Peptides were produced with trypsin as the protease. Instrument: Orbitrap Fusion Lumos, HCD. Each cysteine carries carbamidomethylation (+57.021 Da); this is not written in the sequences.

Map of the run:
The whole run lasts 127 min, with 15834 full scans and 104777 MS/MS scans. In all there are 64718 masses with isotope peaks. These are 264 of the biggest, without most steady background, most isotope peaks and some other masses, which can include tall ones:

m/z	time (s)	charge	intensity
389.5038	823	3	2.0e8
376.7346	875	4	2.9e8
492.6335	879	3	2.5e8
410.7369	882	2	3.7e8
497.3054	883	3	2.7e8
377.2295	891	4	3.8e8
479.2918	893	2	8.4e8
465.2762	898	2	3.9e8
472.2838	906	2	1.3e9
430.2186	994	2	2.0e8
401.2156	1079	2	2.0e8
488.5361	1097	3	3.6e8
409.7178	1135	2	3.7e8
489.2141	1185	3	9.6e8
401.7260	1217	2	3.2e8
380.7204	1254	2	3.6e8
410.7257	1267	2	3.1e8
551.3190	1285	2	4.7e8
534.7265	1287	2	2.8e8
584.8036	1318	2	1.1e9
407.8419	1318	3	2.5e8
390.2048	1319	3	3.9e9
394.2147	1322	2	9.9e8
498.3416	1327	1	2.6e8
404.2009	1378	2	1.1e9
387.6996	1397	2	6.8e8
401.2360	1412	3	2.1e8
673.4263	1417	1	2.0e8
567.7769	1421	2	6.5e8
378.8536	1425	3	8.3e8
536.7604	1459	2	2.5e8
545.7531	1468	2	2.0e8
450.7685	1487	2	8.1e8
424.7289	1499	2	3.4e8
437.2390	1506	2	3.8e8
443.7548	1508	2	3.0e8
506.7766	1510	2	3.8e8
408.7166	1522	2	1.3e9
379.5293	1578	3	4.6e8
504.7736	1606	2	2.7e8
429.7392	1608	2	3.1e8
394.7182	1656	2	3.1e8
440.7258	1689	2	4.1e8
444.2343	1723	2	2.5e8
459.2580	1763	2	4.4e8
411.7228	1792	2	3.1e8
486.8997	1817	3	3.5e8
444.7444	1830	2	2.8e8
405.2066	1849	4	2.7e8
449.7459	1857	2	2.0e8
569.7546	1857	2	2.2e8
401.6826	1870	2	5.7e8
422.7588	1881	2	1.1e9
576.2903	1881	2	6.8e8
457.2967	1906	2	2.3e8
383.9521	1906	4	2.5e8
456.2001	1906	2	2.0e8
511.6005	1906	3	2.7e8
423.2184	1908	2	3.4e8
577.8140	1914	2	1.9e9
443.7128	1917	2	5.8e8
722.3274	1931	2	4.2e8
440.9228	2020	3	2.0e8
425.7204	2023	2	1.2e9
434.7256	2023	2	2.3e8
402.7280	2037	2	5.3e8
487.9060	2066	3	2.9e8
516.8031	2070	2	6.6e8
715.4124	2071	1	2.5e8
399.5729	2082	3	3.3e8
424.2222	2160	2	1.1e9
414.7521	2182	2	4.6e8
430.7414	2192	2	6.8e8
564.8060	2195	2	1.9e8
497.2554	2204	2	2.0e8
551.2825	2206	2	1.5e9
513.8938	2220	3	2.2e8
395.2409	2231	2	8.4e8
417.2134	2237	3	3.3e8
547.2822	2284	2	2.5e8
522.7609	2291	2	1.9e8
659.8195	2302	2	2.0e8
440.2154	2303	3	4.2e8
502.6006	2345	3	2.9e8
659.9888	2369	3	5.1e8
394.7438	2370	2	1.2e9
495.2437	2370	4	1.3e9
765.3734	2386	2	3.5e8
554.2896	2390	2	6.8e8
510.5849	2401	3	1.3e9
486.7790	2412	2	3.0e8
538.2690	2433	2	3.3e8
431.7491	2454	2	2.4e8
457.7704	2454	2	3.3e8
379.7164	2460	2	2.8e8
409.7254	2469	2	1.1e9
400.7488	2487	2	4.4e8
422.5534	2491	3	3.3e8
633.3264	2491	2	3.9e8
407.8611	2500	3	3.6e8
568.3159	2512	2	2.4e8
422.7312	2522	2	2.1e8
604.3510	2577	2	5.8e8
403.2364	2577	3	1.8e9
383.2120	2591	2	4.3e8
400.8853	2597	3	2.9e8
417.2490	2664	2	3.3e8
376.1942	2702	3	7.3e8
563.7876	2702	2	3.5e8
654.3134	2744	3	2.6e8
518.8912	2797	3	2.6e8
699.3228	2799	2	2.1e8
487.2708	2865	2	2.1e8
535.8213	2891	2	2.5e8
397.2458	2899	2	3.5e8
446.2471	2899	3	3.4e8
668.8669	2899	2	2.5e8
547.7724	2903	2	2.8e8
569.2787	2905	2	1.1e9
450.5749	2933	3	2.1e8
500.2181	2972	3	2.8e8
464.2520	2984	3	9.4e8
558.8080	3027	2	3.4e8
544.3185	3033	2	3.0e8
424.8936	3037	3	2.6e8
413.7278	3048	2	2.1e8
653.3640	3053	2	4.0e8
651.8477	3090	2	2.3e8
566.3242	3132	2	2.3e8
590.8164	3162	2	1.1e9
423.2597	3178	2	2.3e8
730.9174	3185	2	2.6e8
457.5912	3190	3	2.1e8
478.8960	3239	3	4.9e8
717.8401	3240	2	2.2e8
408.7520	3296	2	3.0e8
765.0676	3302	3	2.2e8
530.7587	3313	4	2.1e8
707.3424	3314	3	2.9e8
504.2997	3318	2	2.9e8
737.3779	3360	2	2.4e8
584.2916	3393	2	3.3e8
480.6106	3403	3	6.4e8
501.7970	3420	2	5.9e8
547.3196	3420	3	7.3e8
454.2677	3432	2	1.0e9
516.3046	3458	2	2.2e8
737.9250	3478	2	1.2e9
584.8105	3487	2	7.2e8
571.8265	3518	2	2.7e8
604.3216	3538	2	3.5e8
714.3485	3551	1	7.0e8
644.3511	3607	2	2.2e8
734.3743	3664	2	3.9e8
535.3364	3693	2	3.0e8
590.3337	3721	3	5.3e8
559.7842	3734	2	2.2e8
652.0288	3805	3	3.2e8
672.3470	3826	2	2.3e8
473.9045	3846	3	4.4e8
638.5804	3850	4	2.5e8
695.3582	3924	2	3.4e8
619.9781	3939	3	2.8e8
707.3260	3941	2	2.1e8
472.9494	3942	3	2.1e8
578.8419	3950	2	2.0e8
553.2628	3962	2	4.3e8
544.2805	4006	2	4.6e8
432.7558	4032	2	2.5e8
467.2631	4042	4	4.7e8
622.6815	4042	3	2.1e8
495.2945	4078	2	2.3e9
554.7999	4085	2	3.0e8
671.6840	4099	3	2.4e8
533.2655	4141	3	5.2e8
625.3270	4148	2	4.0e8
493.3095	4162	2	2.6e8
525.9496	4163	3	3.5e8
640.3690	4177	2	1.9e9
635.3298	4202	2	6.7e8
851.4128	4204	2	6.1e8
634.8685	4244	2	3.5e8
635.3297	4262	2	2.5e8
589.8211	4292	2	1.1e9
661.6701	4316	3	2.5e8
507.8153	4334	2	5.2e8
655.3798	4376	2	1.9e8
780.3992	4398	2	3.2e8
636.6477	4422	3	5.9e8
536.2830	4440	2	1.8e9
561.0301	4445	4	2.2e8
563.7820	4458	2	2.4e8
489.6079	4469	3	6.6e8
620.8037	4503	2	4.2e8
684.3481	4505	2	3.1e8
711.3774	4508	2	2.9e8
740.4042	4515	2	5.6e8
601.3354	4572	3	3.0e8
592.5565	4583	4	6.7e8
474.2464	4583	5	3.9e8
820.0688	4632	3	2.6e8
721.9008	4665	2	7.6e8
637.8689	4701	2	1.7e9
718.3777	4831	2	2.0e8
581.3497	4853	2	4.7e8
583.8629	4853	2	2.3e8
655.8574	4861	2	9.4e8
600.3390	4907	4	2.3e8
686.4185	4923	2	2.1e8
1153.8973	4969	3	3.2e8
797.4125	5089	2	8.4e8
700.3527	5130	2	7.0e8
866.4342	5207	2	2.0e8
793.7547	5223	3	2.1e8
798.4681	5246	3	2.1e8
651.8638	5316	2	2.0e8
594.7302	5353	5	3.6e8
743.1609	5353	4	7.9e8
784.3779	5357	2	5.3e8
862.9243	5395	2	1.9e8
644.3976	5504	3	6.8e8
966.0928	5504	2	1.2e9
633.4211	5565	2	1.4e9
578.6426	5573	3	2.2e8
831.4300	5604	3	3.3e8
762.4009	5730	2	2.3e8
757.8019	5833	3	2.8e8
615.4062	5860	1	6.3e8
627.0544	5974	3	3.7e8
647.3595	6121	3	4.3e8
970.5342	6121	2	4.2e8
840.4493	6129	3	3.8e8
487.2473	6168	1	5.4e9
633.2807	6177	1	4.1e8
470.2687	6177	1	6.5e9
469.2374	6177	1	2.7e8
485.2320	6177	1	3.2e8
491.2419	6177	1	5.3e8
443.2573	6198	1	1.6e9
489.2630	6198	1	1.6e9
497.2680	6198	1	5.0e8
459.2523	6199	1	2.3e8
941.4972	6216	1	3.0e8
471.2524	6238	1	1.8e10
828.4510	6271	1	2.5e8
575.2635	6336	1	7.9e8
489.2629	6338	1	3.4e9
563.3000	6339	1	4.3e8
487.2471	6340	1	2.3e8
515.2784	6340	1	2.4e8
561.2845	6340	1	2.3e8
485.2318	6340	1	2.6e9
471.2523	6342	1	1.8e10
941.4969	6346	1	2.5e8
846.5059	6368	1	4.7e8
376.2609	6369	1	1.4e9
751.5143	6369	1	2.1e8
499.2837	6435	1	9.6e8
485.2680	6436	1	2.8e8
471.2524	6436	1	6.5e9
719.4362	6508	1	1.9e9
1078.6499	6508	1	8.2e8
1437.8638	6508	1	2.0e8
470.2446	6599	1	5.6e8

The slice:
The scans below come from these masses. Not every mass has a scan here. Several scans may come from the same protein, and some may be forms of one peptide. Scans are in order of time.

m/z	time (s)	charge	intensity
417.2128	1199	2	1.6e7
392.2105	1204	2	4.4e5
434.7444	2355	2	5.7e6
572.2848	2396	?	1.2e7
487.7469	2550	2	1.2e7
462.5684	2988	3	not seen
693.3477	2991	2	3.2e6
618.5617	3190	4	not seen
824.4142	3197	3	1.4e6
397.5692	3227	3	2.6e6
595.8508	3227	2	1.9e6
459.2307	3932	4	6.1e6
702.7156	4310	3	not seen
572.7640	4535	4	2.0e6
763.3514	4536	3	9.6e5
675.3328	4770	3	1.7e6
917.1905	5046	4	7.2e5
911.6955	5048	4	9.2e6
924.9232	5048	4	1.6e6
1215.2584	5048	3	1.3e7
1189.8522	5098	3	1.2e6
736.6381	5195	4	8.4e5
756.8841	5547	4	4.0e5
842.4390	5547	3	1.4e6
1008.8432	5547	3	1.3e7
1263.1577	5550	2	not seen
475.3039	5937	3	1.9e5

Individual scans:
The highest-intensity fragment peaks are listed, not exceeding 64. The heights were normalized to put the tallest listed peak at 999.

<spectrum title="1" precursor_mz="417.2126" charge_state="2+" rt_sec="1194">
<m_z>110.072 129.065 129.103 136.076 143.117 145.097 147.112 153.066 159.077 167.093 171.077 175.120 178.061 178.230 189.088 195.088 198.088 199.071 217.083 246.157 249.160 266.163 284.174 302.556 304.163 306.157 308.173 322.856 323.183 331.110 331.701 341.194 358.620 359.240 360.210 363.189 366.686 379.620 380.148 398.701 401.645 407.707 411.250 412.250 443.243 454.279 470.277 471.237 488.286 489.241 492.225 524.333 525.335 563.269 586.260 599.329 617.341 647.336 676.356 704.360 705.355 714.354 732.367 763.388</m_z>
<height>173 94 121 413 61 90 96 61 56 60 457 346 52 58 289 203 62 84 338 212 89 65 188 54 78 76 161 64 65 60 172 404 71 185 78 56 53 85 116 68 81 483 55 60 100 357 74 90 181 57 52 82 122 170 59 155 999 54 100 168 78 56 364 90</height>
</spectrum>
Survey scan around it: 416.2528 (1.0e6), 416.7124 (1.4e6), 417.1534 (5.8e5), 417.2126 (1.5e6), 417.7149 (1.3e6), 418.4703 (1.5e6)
Best hit: TDYIGHK
Assignment confidence: 0.99
Not ruled out: nothing close
Peak identities: {"110.072": "imm(H)", "129.103": "y1-H2O", "136.076": "imm(Y)", "147.112": "y1", "167.093": "int(GH-CO)", "189.088": "a2", "195.088": "int(GH)", "199.071": "b2-H2O", "217.083": "b2", "266.163": "y2-H2O", "284.174": "y2", "308.173": "int(IGH)", "323.183": "y3-H2O", "341.194": "y3", "366.686": "y6++", "380.148": "b3", "454.279": "y4", "471.237": "int(YIGH)", "617.341": "y5", "714.354": "y6-H2O", "732.367": "y6"}

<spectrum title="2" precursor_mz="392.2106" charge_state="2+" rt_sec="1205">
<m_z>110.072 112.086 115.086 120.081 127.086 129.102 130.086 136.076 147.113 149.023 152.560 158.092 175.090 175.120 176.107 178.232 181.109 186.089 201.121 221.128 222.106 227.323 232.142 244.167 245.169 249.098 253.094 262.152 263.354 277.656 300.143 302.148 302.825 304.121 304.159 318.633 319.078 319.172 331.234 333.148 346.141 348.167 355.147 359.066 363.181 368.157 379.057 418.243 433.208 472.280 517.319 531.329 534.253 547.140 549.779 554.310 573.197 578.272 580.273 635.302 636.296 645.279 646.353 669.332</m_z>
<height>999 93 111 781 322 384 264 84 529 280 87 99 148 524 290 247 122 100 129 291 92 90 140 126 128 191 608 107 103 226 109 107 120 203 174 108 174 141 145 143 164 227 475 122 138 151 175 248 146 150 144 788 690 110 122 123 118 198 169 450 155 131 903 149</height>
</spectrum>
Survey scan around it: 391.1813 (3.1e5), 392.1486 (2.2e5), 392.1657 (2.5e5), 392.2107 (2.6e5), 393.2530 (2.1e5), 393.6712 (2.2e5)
Best hit: HDLVSGR
Assignment confidence: 0.99
Not ruled out: nothing close
Source protein: (E3-independent) E2 ubiquitin-conjugating enzyme UBE2O (Ube2o, Q6ZPJ3)
Peak identities: {"110.072": "imm(H)", "112.086": "imm(R-NH3)", "158.092": "y1-NH3", "175.120": "y1", "232.142": "y2", "253.094": "b2", "302.148": "y3-NH3", "319.172": "y3", "348.167": "b3-H2O", "418.243": "y4", "531.329": "y5", "646.353": "y6"}

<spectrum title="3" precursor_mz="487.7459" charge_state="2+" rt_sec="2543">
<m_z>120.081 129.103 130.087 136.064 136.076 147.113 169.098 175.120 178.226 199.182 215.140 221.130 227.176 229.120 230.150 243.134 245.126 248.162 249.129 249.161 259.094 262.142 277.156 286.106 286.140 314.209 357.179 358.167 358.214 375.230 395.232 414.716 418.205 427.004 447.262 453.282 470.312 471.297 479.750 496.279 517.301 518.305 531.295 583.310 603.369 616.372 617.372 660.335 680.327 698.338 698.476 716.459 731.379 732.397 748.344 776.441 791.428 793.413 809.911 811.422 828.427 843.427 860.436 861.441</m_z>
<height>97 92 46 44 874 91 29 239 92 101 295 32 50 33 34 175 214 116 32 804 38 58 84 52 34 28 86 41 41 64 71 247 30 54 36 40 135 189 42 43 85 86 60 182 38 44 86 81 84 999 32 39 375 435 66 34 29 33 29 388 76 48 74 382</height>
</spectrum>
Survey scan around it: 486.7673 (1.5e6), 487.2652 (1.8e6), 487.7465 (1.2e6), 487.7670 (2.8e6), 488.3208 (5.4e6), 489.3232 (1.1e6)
Best hit: YLDSTFTK
Assignment confidence: 0.99
Not ruled out: nothing close
Peak identities: {"120.081": "imm(F)", "129.103": "y1-H2O", "130.087": "y1-NH3", "136.076": "imm(Y)", "147.113": "y1", "229.120": "int(LD)", "230.150": "y2-H2O", "248.162": "y2", "249.161": "a2", "277.156": "b2", "395.232": "y3", "496.279": "y4", "583.310": "y5", "680.327": "y6-H2O", "698.338": "y6", "793.413": "y7-H2O", "811.422": "y7"}

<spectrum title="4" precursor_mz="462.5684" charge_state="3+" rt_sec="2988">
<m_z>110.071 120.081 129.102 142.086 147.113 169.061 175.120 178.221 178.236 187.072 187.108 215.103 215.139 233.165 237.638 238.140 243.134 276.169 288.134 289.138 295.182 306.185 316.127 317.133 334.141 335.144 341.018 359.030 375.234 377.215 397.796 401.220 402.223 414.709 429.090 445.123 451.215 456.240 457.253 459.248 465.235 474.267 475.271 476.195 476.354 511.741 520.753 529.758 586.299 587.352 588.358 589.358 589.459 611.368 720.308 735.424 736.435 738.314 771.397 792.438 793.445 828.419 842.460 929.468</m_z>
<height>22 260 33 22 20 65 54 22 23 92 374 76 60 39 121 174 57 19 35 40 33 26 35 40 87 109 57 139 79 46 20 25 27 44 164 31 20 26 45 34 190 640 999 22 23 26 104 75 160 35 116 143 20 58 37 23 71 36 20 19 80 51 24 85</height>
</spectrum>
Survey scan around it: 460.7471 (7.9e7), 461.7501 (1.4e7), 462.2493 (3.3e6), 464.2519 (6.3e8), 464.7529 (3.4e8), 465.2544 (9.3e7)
Best hit: DVLETGCHVLSR
Assignment confidence: 0.99
Not ruled out: nothing close
Peak identities: {"110.071": "imm(H)", "175.120": "y1", "187.108": "a2", "215.103": "b2", "306.185": "y5++", "375.234": "y3", "414.709": "y7++", "465.235": "y8++", "520.753": "y9-H2O++", "529.758": "y9++", "586.299": "y10++", "611.368": "y5", "771.397": "y6", "828.419": "y7", "929.468": "y8"}

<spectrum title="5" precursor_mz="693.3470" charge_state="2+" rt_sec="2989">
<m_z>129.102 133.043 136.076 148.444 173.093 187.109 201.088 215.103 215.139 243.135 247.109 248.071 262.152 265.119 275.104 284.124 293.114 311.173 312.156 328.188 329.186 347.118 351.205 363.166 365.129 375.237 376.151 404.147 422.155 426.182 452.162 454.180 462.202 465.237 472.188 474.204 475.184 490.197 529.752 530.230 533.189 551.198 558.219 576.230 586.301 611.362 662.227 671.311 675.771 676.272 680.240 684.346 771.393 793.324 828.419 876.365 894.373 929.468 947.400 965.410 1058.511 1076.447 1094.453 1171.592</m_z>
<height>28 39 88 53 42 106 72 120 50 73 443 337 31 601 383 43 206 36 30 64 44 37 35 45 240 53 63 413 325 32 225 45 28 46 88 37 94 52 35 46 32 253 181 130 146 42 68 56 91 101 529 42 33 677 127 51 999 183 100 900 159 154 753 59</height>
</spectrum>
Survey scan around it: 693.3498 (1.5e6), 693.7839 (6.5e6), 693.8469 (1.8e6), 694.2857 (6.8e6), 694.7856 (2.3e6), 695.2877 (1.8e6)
Same neutral mass as scan 4, in a different charge state and at about the same time. Recurring here: scan 4's b2, y3, y5, y6, y7, y8, y8++ and y10++.
Best hit: DVLETGCHVLSR
Assignment confidence: 0.95
Not ruled out: nothing close
Peak identities: {"133.043": "imm(C(cam))", "187.109": "a2", "215.103": "b2", "262.152": "y2", "328.188": "b3", "375.237": "y3", "465.237": "y8++", "586.301": "y10++", "611.362": "y5", "684.346": "p-H2O++", "771.393": "y6", "828.419": "y7", "929.468": "y8", "1058.511": "y9", "1171.592": "y10"}

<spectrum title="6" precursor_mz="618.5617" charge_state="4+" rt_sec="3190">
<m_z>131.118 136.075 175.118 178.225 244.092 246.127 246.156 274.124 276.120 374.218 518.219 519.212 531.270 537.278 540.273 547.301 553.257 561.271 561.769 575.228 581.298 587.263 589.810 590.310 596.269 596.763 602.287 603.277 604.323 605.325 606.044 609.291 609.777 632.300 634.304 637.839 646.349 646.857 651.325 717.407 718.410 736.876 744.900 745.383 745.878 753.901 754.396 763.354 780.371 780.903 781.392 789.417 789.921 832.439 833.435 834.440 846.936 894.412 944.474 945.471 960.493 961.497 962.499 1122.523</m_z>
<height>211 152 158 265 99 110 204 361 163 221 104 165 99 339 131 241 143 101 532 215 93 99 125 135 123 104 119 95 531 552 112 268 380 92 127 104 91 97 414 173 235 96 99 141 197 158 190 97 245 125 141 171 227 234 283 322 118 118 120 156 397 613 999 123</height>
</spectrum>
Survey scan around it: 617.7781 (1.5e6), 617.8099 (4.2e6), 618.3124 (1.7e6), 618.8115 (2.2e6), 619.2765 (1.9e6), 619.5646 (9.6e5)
Best hit: QGQPIRFDHVITNANENYQAR
Assignment confidence: 0.99
Not ruled out: nothing close
Peak identities: {"136.075": "imm(Y)", "175.118": "y1", "246.156": "y2", "374.218": "y3", "531.270": "b9-H2O++", "537.278": "y4", "540.273": "b9++", "581.298": "b10-NH3++", "589.810": "b10++", "590.310": "b10++ isotope", "634.304": "y5-NH3", "637.839": "b11-NH3++", "646.349": "b11++", "646.857": "b11++ isotope", "651.325": "y5", "744.900": "b13-H2O++", "745.383": "b13-NH3++", "753.901": "b13++", "754.396": "b13++ isotope", "763.354": "y6-NH3", "780.371": "y6", "780.903": "b14-NH3++", "789.417": "b14++", "789.921": "b14++ isotope", "894.412": "y7"}
Probable second peptide in the scan: LCQDLGPGAFR, charge 2, m/z 617.31; its peaks: b2 274.124, y5 547.301, y6 604.323, y7 717.407, y8 832.439, y9 960.493

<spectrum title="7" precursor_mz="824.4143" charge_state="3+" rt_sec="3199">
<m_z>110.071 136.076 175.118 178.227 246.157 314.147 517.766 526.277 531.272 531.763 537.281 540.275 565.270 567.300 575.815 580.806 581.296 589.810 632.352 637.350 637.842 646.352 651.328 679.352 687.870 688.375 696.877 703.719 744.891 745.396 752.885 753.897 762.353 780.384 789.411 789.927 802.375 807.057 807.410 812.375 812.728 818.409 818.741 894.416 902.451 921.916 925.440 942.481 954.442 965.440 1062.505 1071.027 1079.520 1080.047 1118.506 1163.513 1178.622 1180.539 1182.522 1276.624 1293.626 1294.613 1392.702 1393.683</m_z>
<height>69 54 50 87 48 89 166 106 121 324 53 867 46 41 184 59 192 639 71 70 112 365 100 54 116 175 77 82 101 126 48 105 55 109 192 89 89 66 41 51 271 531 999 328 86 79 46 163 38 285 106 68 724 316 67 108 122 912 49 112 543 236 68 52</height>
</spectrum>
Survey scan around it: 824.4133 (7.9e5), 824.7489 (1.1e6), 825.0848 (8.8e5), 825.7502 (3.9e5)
The same neutral mass as scan 6, at another charge and at about the same time. Recurring here: that scan's b11++, b13++, b14++, y1, y2, y4, y5 and y7.
Best hit: QGQPIRFDHVITNANENYQAR
Assignment confidence: 0.99
Not ruled out: nothing close
Peak identities: {"110.071": "imm(H)", "136.076": "imm(Y)", "175.118": "y1", "246.157": "y2", "314.147": "b3", "531.272": "b9-H2O++", "531.763": "b9-NH3++", "537.281": "y4", "540.275": "b9++", "580.806": "b10-H2O++", "581.296": "b10-NH3++", "589.810": "b10++", "637.350": "b11-H2O++", "637.842": "b11-NH3++", "646.352": "b11++", "651.328": "y5", "687.870": "b12-H2O++", "688.375": "b12-H2O++ isotope", "696.877": "b12++", "744.891": "b13-H2O++", "745.396": "b13-H2O++ isotope", "753.897": "b13++", "762.353": "y6-H2O", "789.411": "b14++", "818.409": "p-H2O+++", "818.741": "p-NH3+++", "894.416": "y7", "902.451": "b16-NH3++", "942.481": "b8", "965.440": "y8", "1062.505": "b9-NH3", "1071.027": "y18-NH3++", "1163.513": "y10-NH3", "1178.622": "b10", "1180.539": "y10", "1293.626": "y11", "1392.702": "y12"}

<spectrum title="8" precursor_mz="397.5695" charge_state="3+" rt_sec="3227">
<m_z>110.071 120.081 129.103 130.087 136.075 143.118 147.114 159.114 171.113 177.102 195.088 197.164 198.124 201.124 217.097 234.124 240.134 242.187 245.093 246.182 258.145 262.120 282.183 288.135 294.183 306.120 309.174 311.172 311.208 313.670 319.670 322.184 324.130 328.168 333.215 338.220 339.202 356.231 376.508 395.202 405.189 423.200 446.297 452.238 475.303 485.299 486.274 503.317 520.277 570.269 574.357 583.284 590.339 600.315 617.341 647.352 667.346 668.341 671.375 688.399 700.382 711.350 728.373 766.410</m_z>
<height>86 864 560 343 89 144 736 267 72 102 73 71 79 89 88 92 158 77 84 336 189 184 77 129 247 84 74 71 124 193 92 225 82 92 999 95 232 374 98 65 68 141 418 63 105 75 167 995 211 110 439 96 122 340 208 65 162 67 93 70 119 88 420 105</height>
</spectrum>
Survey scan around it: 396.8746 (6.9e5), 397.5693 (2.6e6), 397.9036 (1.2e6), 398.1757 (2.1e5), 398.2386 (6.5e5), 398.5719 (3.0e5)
Best hit: KLNFNAGLSVK
Assignment confidence: 0.99
Not ruled out: nothing close
Peak identities: {"120.081": "imm(F)", "129.103": "y1-H2O", "130.087": "y1-NH3", "143.118": "int(GL-CO)", "147.114": "y1", "171.113": "int(GL)", "201.124": "int(LS)", "234.124": "int(NF-CO)", "240.134": "int(GLS-H2O)", "242.187": "b2", "246.182": "y2", "258.145": "int(GLS)", "262.120": "int(NF)", "309.174": "b5++", "333.215": "y3", "338.220": "b3-H2O", "339.202": "b3-NH3", "356.231": "b3", "446.297": "y4", "486.274": "b4-NH3", "503.317": "y5", "574.357": "y6", "600.315": "b5-NH3", "617.341": "b5", "671.375": "y7-NH3", "688.399": "y7", "728.373": "b7-NH3"}

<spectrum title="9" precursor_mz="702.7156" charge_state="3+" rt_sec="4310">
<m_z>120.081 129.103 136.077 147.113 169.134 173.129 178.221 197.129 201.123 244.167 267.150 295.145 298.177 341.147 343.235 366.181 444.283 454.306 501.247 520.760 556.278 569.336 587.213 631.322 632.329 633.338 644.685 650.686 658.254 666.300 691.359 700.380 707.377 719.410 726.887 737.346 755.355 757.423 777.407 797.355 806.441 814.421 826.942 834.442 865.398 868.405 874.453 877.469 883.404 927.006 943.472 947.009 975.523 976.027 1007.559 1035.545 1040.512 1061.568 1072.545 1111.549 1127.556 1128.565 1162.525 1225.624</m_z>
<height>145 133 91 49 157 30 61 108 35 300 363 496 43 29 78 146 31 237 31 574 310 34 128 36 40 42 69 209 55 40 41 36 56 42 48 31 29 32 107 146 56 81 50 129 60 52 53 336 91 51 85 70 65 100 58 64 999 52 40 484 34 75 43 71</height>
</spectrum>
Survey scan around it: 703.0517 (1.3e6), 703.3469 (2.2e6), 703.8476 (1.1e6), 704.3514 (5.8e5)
Best hit: GVPVTVTAGVSMSQDAAFLKK
Assignment confidence: 0.90
Not ruled out: nothing close
Peak identities: {"120.081": "imm(F)", "129.103": "a2", "147.113": "y1", "650.686": "y19+++", "691.359": "y13++", "726.887": "y14++", "777.407": "y15++", "826.942": "y16++", "877.469": "y17++", "927.006": "y18++", "975.523": "y19++", "976.027": "y19++ isotope", "1007.559": "y9", "1225.624": "y11"}
Probable second peptide in the scan: EGAAHAFAQYNLDQFTPVK, charge 3, m/z 703.01; its peaks: y3 343.235, y4 444.283, y6 719.410, b8 755.355, y7 834.442, y9 1061.568

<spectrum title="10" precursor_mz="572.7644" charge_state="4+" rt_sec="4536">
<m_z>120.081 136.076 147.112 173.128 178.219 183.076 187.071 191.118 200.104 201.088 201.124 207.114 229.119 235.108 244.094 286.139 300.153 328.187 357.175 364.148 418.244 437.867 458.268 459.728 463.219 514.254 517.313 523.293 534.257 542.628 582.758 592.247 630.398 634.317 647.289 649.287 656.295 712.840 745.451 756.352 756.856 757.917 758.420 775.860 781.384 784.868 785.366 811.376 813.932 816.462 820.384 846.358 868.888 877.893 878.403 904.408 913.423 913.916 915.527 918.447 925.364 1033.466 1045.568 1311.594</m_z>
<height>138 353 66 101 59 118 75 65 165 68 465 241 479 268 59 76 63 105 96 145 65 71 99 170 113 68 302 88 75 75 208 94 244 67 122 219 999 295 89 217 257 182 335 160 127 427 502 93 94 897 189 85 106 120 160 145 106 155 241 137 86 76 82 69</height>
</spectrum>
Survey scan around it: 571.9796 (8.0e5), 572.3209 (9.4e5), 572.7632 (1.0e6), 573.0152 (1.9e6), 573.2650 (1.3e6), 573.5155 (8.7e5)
Best hit: YAEVADAGSIFMDHFTDRDK
Assignment confidence: 0.99
Not ruled out: nothing close
Peak identities: {"120.081": "imm(F)", "136.076": "imm(Y)", "147.112": "y1", "173.128": "int(SI-CO)", "183.076": "int(AE-H2O)", "187.071": "int(AD)", "201.088": "int(AE)", "201.124": "int(SI)", "207.114": "a2", "229.119": "int(EV)", "235.108": "b2", "244.094": "int(DAG)", "286.139": "int(VAD)", "357.175": "int(VADA)", "364.148": "b3", "418.244": "y3", "437.867": "y10+++", "459.728": "y7++", "463.219": "b4", "534.257": "b5", "582.758": "y9++", "634.317": "y5", "647.289": "y10-H2O++", "649.287": "b6", "656.295": "y10++", "712.840": "y11++", "756.352": "y12++", "756.856": "y12++ isotope", "775.860": "y13-H2O++", "781.384": "y6", "784.868": "y13++", "785.366": "y13++ isotope", "811.376": "y14-H2O++", "820.384": "y14++", "846.358": "b9-H2O", "868.888": "y15-H2O++", "877.893": "y15++", "878.403": "b16++", "904.408": "y16-H2O++", "913.423": "y16++", "913.916": "y16++ isotope", "918.447": "y7", "1033.466": "y8", "1311.594": "y10"}

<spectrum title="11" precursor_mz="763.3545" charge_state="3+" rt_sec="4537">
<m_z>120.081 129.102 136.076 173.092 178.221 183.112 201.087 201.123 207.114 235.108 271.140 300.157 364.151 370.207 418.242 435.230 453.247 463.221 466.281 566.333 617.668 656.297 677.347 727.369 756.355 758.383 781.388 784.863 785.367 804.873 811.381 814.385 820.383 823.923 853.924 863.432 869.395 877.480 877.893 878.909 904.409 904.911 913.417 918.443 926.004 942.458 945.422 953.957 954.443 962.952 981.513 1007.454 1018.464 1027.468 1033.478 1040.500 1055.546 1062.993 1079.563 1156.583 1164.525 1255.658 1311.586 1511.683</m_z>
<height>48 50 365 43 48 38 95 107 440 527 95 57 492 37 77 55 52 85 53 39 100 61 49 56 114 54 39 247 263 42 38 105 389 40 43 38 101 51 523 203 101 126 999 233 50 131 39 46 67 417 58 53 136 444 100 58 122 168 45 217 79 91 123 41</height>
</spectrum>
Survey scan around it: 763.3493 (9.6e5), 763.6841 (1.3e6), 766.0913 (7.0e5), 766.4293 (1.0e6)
The same neutral mass as scan 10, at another charge and at about the same time. Recurring here: that scan's y8, y10, y10++, y12++, y13++, y14++, y15++ and y16++.
Best hit: YAEVADAGSIFMDHFTDRDK
Assignment confidence: 0.90
Not ruled out: nothing close
Peak identities: {"120.081": "imm(F)", "129.102": "y1-H2O", "136.076": "imm(Y)", "173.092": "int(AE-CO)", "183.112": "int(SI-H2O)", "201.087": "int(AE)", "201.123": "int(SI)", "207.114": "a2", "235.108": "b2", "300.157": "int(AEV)", "364.151": "b3", "418.242": "y3", "463.221": "b4", "656.297": "y10++", "756.355": "y12++", "781.388": "y6", "784.863": "y13++", "785.367": "y13++ isotope", "811.381": "y14-H2O++", "820.383": "y14++", "869.395": "b16-H2O++", "877.893": "y15++", "904.409": "y16-H2O++", "904.911": "y16-NH3++", "913.417": "y16++", "918.443": "y7", "953.957": "y17-H2O++", "954.443": "y17-NH3++", "962.952": "y17++", "1018.464": "y18-H2O++", "1027.468": "y18++", "1033.478": "y8", "1062.993": "y19++", "1164.525": "y9", "1311.586": "y10", "1511.683": "y12"}

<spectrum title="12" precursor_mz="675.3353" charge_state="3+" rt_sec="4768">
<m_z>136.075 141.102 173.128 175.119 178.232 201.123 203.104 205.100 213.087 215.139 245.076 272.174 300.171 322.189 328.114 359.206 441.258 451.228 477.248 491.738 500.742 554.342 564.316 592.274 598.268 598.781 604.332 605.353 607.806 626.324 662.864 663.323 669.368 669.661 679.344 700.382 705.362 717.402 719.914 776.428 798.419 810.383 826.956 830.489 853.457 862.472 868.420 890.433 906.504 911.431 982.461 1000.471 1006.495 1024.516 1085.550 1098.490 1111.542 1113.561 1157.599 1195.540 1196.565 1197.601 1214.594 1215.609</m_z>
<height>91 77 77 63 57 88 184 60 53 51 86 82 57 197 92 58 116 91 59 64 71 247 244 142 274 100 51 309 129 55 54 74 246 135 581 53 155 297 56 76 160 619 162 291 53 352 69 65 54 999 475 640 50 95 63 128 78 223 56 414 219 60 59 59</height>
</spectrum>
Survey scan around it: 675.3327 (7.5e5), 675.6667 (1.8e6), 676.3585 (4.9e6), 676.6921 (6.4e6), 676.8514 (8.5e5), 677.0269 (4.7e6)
Best hit: RVNALDEDSLTMDLEFR
Assignment confidence: 0.99
Not ruled out: nothing close
Peak identities: {"173.128": "int(SL-CO)", "175.119": "y1", "201.123": "int(SL)", "215.139": "int(LT)", "245.076": "int(DE)", "322.189": "y2", "441.258": "b4", "451.228": "y3", "491.738": "b9-H2O++", "500.742": "b9++", "554.342": "b5", "564.316": "y4", "607.806": "b11++", "669.368": "b6", "669.661": "p-NH3+++", "679.344": "y5", "798.419": "b7", "810.383": "y6", "911.431": "y7", "982.461": "b9-H2O", "1000.471": "b9", "1006.495": "y8-H2O", "1024.516": "y8", "1111.542": "y9", "1113.561": "b10", "1214.594": "b11"}
Probable second peptide in the scan: QLHPQLLPDDYLDCLGK, charge 3, m/z 675.68; its peaks: y4 477.248, y5 592.274, y6 705.362, b6 717.402, b7 830.489, y7 868.420, b10 1157.599, y10 1195.540

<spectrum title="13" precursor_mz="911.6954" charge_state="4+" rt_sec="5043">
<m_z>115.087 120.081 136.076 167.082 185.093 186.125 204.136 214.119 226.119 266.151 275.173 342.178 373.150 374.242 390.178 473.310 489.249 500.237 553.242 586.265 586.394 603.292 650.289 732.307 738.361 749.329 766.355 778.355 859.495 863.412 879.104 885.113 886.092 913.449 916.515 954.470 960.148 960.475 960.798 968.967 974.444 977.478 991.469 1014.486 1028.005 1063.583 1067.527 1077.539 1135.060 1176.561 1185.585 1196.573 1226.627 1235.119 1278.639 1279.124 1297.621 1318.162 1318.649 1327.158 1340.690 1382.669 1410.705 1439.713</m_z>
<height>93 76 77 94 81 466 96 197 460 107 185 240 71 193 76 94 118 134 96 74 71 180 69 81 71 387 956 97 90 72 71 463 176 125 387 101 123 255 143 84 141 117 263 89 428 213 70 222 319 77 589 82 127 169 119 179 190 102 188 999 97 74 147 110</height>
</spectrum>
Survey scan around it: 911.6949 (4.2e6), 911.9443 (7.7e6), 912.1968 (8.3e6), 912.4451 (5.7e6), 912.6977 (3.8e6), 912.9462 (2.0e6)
Best hit: NVQFNYPQPSVTDVTQNSFHNYFGGSEIVVAGK
Assignment confidence: 0.99
Not ruled out: nothing close
Peak identities: {"120.081": "imm(F)", "136.076": "imm(Y)", "167.082": "int(PS-H2O)", "185.093": "int(PS)", "186.125": "a2", "204.136": "y2", "214.119": "b2", "226.119": "int(PQ)", "275.173": "y3", "342.178": "b3", "374.242": "y4", "390.178": "int(QFN)", "473.310": "y5", "489.249": "b4", "500.237": "int(PSVTD)", "553.242": "int(QFNY)", "586.265": "b5-NH3", "586.394": "y6", "603.292": "b5", "738.361": "a6", "749.329": "b6-NH3", "766.355": "b6", "859.495": "y9", "863.412": "b7", "885.113": "y25+++", "913.449": "y17++", "916.515": "y10", "960.148": "y27+++", "960.475": "y27+++ isotope", "968.967": "y18-NH3++", "974.444": "b8-NH3", "977.478": "y18++", "991.469": "b8", "1028.005": "y19++", "1063.583": "y11", "1077.539": "y20++", "1135.060": "y21++", "1176.561": "y22-H2O++", "1185.585": "y22++", "1235.119": "y23++", "1278.639": "y24++", "1318.162": "y25-H2O++", "1318.649": "y25-NH3++", "1327.158": "y25++", "1340.690": "y13", "1382.669": "y26-NH3++", "1439.713": "y27++"}

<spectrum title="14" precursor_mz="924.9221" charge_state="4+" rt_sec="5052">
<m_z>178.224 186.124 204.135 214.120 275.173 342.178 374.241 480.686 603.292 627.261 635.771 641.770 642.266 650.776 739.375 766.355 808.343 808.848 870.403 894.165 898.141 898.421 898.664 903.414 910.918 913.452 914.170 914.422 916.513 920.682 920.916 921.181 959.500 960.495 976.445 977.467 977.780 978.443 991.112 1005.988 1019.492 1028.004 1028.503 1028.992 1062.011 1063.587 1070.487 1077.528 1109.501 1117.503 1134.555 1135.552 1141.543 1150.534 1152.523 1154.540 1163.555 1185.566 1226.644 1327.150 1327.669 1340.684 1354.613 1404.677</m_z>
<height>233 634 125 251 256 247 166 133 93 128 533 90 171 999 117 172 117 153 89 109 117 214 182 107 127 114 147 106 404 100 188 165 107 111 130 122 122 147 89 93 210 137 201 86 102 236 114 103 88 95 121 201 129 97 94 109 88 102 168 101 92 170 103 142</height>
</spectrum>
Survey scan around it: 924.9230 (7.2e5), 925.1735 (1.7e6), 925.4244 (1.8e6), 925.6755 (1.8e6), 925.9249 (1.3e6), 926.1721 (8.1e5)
Best hit: not identified

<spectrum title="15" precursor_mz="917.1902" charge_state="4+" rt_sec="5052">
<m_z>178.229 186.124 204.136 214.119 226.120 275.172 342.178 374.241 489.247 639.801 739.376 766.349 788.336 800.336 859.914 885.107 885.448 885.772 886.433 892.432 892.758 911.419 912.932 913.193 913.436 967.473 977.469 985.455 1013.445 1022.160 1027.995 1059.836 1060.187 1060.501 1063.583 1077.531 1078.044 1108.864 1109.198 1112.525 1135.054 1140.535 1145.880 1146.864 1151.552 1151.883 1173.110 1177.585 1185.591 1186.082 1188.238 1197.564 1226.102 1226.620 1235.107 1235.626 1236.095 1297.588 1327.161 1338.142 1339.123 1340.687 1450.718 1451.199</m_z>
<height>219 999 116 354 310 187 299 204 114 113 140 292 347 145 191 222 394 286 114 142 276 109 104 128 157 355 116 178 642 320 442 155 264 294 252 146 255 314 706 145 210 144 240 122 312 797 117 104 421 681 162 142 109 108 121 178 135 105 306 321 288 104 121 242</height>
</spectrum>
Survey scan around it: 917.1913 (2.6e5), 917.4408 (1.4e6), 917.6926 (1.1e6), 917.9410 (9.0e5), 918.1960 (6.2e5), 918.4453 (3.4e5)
Best hit: not identified

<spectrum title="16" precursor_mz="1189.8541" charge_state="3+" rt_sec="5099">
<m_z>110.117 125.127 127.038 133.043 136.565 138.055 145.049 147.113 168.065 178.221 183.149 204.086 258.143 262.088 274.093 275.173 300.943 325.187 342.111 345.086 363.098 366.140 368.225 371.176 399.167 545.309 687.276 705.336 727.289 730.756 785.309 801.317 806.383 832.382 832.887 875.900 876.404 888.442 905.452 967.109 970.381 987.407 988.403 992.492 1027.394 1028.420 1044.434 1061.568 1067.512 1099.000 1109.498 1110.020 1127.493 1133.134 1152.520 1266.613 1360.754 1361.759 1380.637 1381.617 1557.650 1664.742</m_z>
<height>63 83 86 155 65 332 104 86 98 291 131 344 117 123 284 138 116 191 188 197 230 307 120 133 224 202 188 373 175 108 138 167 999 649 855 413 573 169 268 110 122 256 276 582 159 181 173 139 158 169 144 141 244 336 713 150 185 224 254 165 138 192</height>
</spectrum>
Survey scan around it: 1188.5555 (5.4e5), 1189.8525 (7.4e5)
Best hit: ACQKDSCPIN[Deamidated]GGWGPWSPWDICSVTCGGGVQK at M+2
Assignment confidence: 0.85
Not ruled out: nothing close
Peak identities: {"133.043": "imm(C(cam))", "147.113": "y1", "258.143": "y2-NH3", "275.173": "y2", "345.086": "int(DSC-H2O)", "363.098": "int(DSC)", "371.176": "int(CPI)", "399.167": "int(PWD)", "545.309": "y6", "705.336": "y7", "806.383": "y8", "832.382": "y15++", "832.887": "y15++ isotope", "875.900": "y16++", "876.404": "y16++ isotope", "905.452": "y9", "992.492": "y10", "1152.520": "y11", "1380.637": "y13"}

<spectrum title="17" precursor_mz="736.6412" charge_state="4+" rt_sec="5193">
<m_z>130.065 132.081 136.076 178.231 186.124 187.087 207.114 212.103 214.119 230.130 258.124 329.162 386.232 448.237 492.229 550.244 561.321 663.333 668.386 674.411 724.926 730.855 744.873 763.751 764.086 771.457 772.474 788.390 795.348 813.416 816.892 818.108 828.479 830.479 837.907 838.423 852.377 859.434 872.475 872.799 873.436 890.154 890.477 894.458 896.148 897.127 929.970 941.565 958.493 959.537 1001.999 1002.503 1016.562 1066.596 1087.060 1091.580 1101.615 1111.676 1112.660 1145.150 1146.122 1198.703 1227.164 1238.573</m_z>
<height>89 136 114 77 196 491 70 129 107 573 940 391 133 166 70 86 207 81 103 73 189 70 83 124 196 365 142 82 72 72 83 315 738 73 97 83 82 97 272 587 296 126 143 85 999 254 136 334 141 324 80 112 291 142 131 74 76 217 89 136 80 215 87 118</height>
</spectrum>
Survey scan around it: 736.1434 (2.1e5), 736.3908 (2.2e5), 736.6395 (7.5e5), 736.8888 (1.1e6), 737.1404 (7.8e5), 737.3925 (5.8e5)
Best hit: AWAYYSAVNPEKDIHSGLIGPLLICR
Assignment confidence: 0.99
Not ruled out: nothing close
Peak identities: {"136.076": "imm(Y)", "186.124": "int(VN-CO)", "212.103": "int(NP)", "214.119": "int(VN)", "230.130": "a2", "258.124": "b2", "329.162": "b3", "386.232": "y6++", "448.237": "y3", "492.229": "b4", "561.321": "y4", "668.386": "y12++", "674.411": "y5", "724.926": "y13++", "763.751": "y21+++", "764.086": "y21+++ isotope", "771.457": "y6", "795.348": "b7-H2O", "818.108": "y22+++", "828.479": "y7", "872.475": "y23+++", "873.436": "b15++", "896.148": "y24+++", "941.565": "y8", "959.537": "y17++", "1001.999": "b18++", "1002.503": "b18++ isotope", "1016.562": "y18++", "1087.060": "b20++", "1101.615": "y20++", "1111.676": "y10", "1145.150": "y21++", "1198.703": "y11"}

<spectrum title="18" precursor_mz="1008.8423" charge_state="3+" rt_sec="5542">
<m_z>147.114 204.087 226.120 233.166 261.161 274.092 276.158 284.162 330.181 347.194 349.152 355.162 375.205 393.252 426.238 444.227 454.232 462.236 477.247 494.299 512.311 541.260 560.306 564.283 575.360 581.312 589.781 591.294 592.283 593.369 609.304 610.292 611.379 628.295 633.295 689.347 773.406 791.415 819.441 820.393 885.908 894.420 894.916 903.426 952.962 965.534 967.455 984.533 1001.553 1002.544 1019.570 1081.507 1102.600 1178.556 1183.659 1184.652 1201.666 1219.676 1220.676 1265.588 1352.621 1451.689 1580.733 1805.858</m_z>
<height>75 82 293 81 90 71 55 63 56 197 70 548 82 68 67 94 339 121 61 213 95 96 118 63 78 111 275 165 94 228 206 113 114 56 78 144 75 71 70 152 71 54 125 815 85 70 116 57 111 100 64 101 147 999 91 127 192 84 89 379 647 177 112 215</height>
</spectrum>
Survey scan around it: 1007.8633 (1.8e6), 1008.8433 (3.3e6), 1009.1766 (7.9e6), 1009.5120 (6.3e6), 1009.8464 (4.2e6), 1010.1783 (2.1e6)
Best hit: LFNSFPITVTVPQEVSSPNFMENVAEK
Assignment confidence: 0.99
Not ruled out: nothing close
Peak identities: {"147.114": "y1", "226.120": "int(PQ)", "233.166": "a2", "261.161": "b2", "276.158": "y2", "347.194": "y3", "349.152": "int(FNS)", "355.162": "int(PQE)", "375.205": "b3", "426.238": "int(TVPQ)", "444.227": "b4-H2O", "454.232": "int(VPQE)", "462.236": "b4", "512.311": "int(PITVT)", "541.260": "y9++", "560.306": "y5", "581.312": "a5", "589.781": "y10++", "591.294": "b5-H2O", "592.283": "b5-NH3", "609.304": "b5", "611.379": "int(PITVTV)", "628.295": "int(PQEVSS)", "633.295": "y11++", "689.347": "y6", "819.441": "b7", "820.393": "y7", "894.420": "y16-H2O++", "894.916": "y16-NH3++", "903.426": "y16++", "952.962": "y17++", "967.455": "y8", "1001.553": "b9-H2O", "1019.570": "b9", "1081.507": "y9", "1102.600": "b10-H2O", "1178.556": "y10", "1201.666": "b11-H2O", "1219.676": "b11", "1220.676": "b11 isotope", "1265.588": "y11", "1352.621": "y12", "1451.689": "y13", "1580.733": "y14", "1805.858": "y16"}

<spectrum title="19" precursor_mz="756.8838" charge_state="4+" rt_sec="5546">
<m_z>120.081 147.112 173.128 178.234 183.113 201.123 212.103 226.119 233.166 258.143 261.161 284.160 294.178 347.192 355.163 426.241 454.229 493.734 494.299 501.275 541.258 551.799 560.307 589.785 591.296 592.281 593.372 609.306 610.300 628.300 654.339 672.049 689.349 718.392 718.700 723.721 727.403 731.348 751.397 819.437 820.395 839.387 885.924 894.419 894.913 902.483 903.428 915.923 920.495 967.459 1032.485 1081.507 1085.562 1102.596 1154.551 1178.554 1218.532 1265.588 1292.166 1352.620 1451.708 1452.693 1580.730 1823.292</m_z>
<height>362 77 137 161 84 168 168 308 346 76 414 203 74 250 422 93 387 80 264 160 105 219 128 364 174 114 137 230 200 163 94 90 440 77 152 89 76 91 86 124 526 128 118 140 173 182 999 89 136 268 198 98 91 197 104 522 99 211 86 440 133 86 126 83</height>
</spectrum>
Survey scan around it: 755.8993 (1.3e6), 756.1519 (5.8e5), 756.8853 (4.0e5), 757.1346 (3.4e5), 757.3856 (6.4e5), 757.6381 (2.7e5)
Same neutral mass as scan 18, in a different charge state and at about the same time. Recurring here: that scan's y9++, y10, y10++, y11, y12, y13, y14 and y16++.
Best hit: LFNSFPITVTVPQEVSSPNFMENVAEK
Assignment confidence: 0.99
Not ruled out: nothing close
Peak identities: {"120.081": "imm(F)", "147.112": "y1", "173.128": "int(TV-CO)", "183.113": "int(TV-H2O)", "201.123": "int(TV)", "212.103": "int(PN)", "226.119": "int(PQ)", "233.166": "a2", "258.143": "y2-H2O", "261.161": "b2", "347.192": "y3", "355.163": "int(PQE)", "454.229": "int(VPQE)", "541.258": "y9++", "560.307": "y5", "589.785": "y10++", "591.296": "b5-H2O", "592.281": "b5-NH3", "609.306": "b5", "628.300": "int(PQEVSS)", "689.349": "y6", "819.437": "b7", "820.395": "y7", "894.419": "y16-H2O++", "894.913": "y16-NH3++", "902.483": "b8-H2O", "903.428": "y16++", "920.495": "b8", "967.459": "y8", "1081.507": "y9", "1102.596": "b10-H2O", "1178.554": "y10", "1265.588": "y11", "1352.620": "y12", "1451.708": "y13", "1580.730": "y14"}

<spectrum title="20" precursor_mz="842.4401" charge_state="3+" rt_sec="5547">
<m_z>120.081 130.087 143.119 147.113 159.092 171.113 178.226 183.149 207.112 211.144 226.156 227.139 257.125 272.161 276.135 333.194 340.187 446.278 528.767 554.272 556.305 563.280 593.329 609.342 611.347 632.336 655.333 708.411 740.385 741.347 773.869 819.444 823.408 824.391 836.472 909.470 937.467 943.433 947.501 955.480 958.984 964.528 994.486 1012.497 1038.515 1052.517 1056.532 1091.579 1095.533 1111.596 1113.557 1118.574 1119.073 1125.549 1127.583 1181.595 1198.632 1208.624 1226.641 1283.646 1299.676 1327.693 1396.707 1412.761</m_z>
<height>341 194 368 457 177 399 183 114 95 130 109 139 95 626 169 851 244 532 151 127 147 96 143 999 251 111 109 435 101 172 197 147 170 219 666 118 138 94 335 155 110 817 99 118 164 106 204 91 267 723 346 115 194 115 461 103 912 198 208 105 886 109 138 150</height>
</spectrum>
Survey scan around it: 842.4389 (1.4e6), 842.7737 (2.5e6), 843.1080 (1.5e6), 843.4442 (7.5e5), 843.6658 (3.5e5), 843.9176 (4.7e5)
Best hit: GLTPLEGTQDTLTSFQQVYLWK
Assignment confidence: 0.99
Not ruled out: nothing close
Peak identities: {"120.081": "imm(F)", "130.087": "y1-NH3", "143.119": "a2", "147.113": "y1", "159.092": "imm(W)", "171.113": "b2", "183.149": "int(PL-CO)", "211.144": "int(PL)", "257.125": "int(QQ)", "272.161": "b3", "276.135": "int(FQ)", "333.194": "y2", "340.187": "int(PLE)", "446.278": "y3", "556.305": "y8++", "593.329": "b6-H2O", "609.342": "y4", "611.347": "b6", "708.411": "y5", "819.444": "y6-NH3", "836.472": "y6", "947.501": "y7-NH3", "964.528": "y7", "994.486": "b10-H2O", "1012.497": "b10", "1095.533": "b11-H2O", "1111.596": "y8", "1113.557": "b11", "1118.574": "y19-H2O++", "1119.073": "y19-NH3++", "1127.583": "y19++", "1181.595": "y9-NH3", "1198.632": "y9", "1208.624": "b12-H2O", "1226.641": "b12", "1299.676": "y10", "1327.693": "b13", "1396.707": "b14-H2O", "1412.761": "y11"}

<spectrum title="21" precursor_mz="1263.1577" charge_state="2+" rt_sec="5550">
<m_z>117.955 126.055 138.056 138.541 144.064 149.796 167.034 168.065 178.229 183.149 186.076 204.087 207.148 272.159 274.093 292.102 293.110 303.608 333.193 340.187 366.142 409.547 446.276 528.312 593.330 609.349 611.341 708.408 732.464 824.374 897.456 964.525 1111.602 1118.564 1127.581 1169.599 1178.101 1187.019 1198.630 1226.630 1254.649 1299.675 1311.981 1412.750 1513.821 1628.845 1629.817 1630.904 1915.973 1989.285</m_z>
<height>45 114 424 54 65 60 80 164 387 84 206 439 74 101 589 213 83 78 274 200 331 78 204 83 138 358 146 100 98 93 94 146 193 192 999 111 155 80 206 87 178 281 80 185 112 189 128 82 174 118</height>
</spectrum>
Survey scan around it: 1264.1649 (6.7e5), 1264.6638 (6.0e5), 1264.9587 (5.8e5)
The same neutral mass as scan 20, in a different charge state and at about the same time. Shared peaks include that scan's y4, y5, y7, y8, y9, y10, y11 and y19++.
Best hit: GLTPLEGTQDTLTSFQQVYLWK
Assignment confidence: 0.99
Not ruled out: nothing close
Peak identities: {"272.159": "b3", "333.193": "y2", "340.187": "int(PLE)", "446.276": "y3", "593.330": "b6-H2O", "609.349": "y4", "611.341": "b6", "708.408": "y5", "897.456": "b9", "964.525": "y7", "1111.602": "y8", "1118.564": "y19-H2O++", "1127.581": "y19++", "1169.599": "y20-NH3++", "1178.101": "y20++", "1198.630": "y9", "1226.630": "b12", "1254.649": "p-NH3++", "1299.675": "y10", "1412.750": "y11", "1513.821": "y12", "1628.845": "y13"}

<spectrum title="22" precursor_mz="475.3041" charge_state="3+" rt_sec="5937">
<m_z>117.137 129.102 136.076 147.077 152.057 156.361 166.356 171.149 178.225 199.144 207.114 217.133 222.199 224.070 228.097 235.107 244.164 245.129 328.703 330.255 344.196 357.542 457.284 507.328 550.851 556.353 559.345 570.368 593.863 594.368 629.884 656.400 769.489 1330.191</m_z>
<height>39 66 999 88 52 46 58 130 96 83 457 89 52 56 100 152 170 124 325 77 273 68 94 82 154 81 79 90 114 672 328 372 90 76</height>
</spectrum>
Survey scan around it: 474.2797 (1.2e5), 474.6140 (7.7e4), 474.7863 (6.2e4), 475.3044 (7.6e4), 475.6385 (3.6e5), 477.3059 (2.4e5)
Best hit: VVPFVLLPLEIGK
Assignment confidence: 0.90
Not ruled out: nothing close
Peak identities: {"129.102": "y1-H2O", "171.149": "a2", "199.144": "b2", "328.703": "y6++", "556.353": "y10-NH3++", "559.345": "y5", "656.400": "y6", "769.489": "y7"}

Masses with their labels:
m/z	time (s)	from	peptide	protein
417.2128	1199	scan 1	TDYIGHK	-
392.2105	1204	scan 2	HDLVSGR	Ube2o
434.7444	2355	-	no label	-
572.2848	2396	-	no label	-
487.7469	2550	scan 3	YLDSTFTK	-
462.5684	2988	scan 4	DVLETGCHVLSR	-
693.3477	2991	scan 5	DVLETGCHVLSR	-
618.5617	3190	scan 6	QGQPIRFDHVITNANENYQAR	-
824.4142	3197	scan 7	QGQPIRFDHVITNANENYQAR	-
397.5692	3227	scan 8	KLNFNAGLSVK	-
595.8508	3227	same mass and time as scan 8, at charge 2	KLNFNAGLSVK	-
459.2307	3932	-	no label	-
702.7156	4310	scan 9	GVPVTVTAGVSMSQDAAFLKK	-
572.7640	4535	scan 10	YAEVADAGSIFMDHFTDRDK	-
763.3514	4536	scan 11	YAEVADAGSIFMDHFTDRDK	-
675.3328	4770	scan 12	RVNALDEDSLTMDLEFR	-
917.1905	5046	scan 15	no label	-
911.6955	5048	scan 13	NVQFNYPQPSVTDVTQNSFHNYFGGSEIVVAGK	-
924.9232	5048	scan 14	no label	-
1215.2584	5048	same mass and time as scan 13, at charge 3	NVQFNYPQPSVTDVTQNSFHNYFGGSEIVVAGK	-
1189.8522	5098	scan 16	ACQKDSCPIN[Deamidated]GGWGPWSPWDICSVTCGGGVQK at M+2	-
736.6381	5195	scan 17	AWAYYSAVNPEKDIHSGLIGPLLICR	-
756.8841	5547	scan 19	LFNSFPITVTVPQEVSSPNFMENVAEK	-
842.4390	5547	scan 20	GLTPLEGTQDTLTSFQQVYLWK	-
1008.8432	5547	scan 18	LFNSFPITVTVPQEVSSPNFMENVAEK	-
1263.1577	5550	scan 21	GLTPLEGTQDTLTSFQQVYLWK	-
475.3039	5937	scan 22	VVPFVLLPLEIGK	-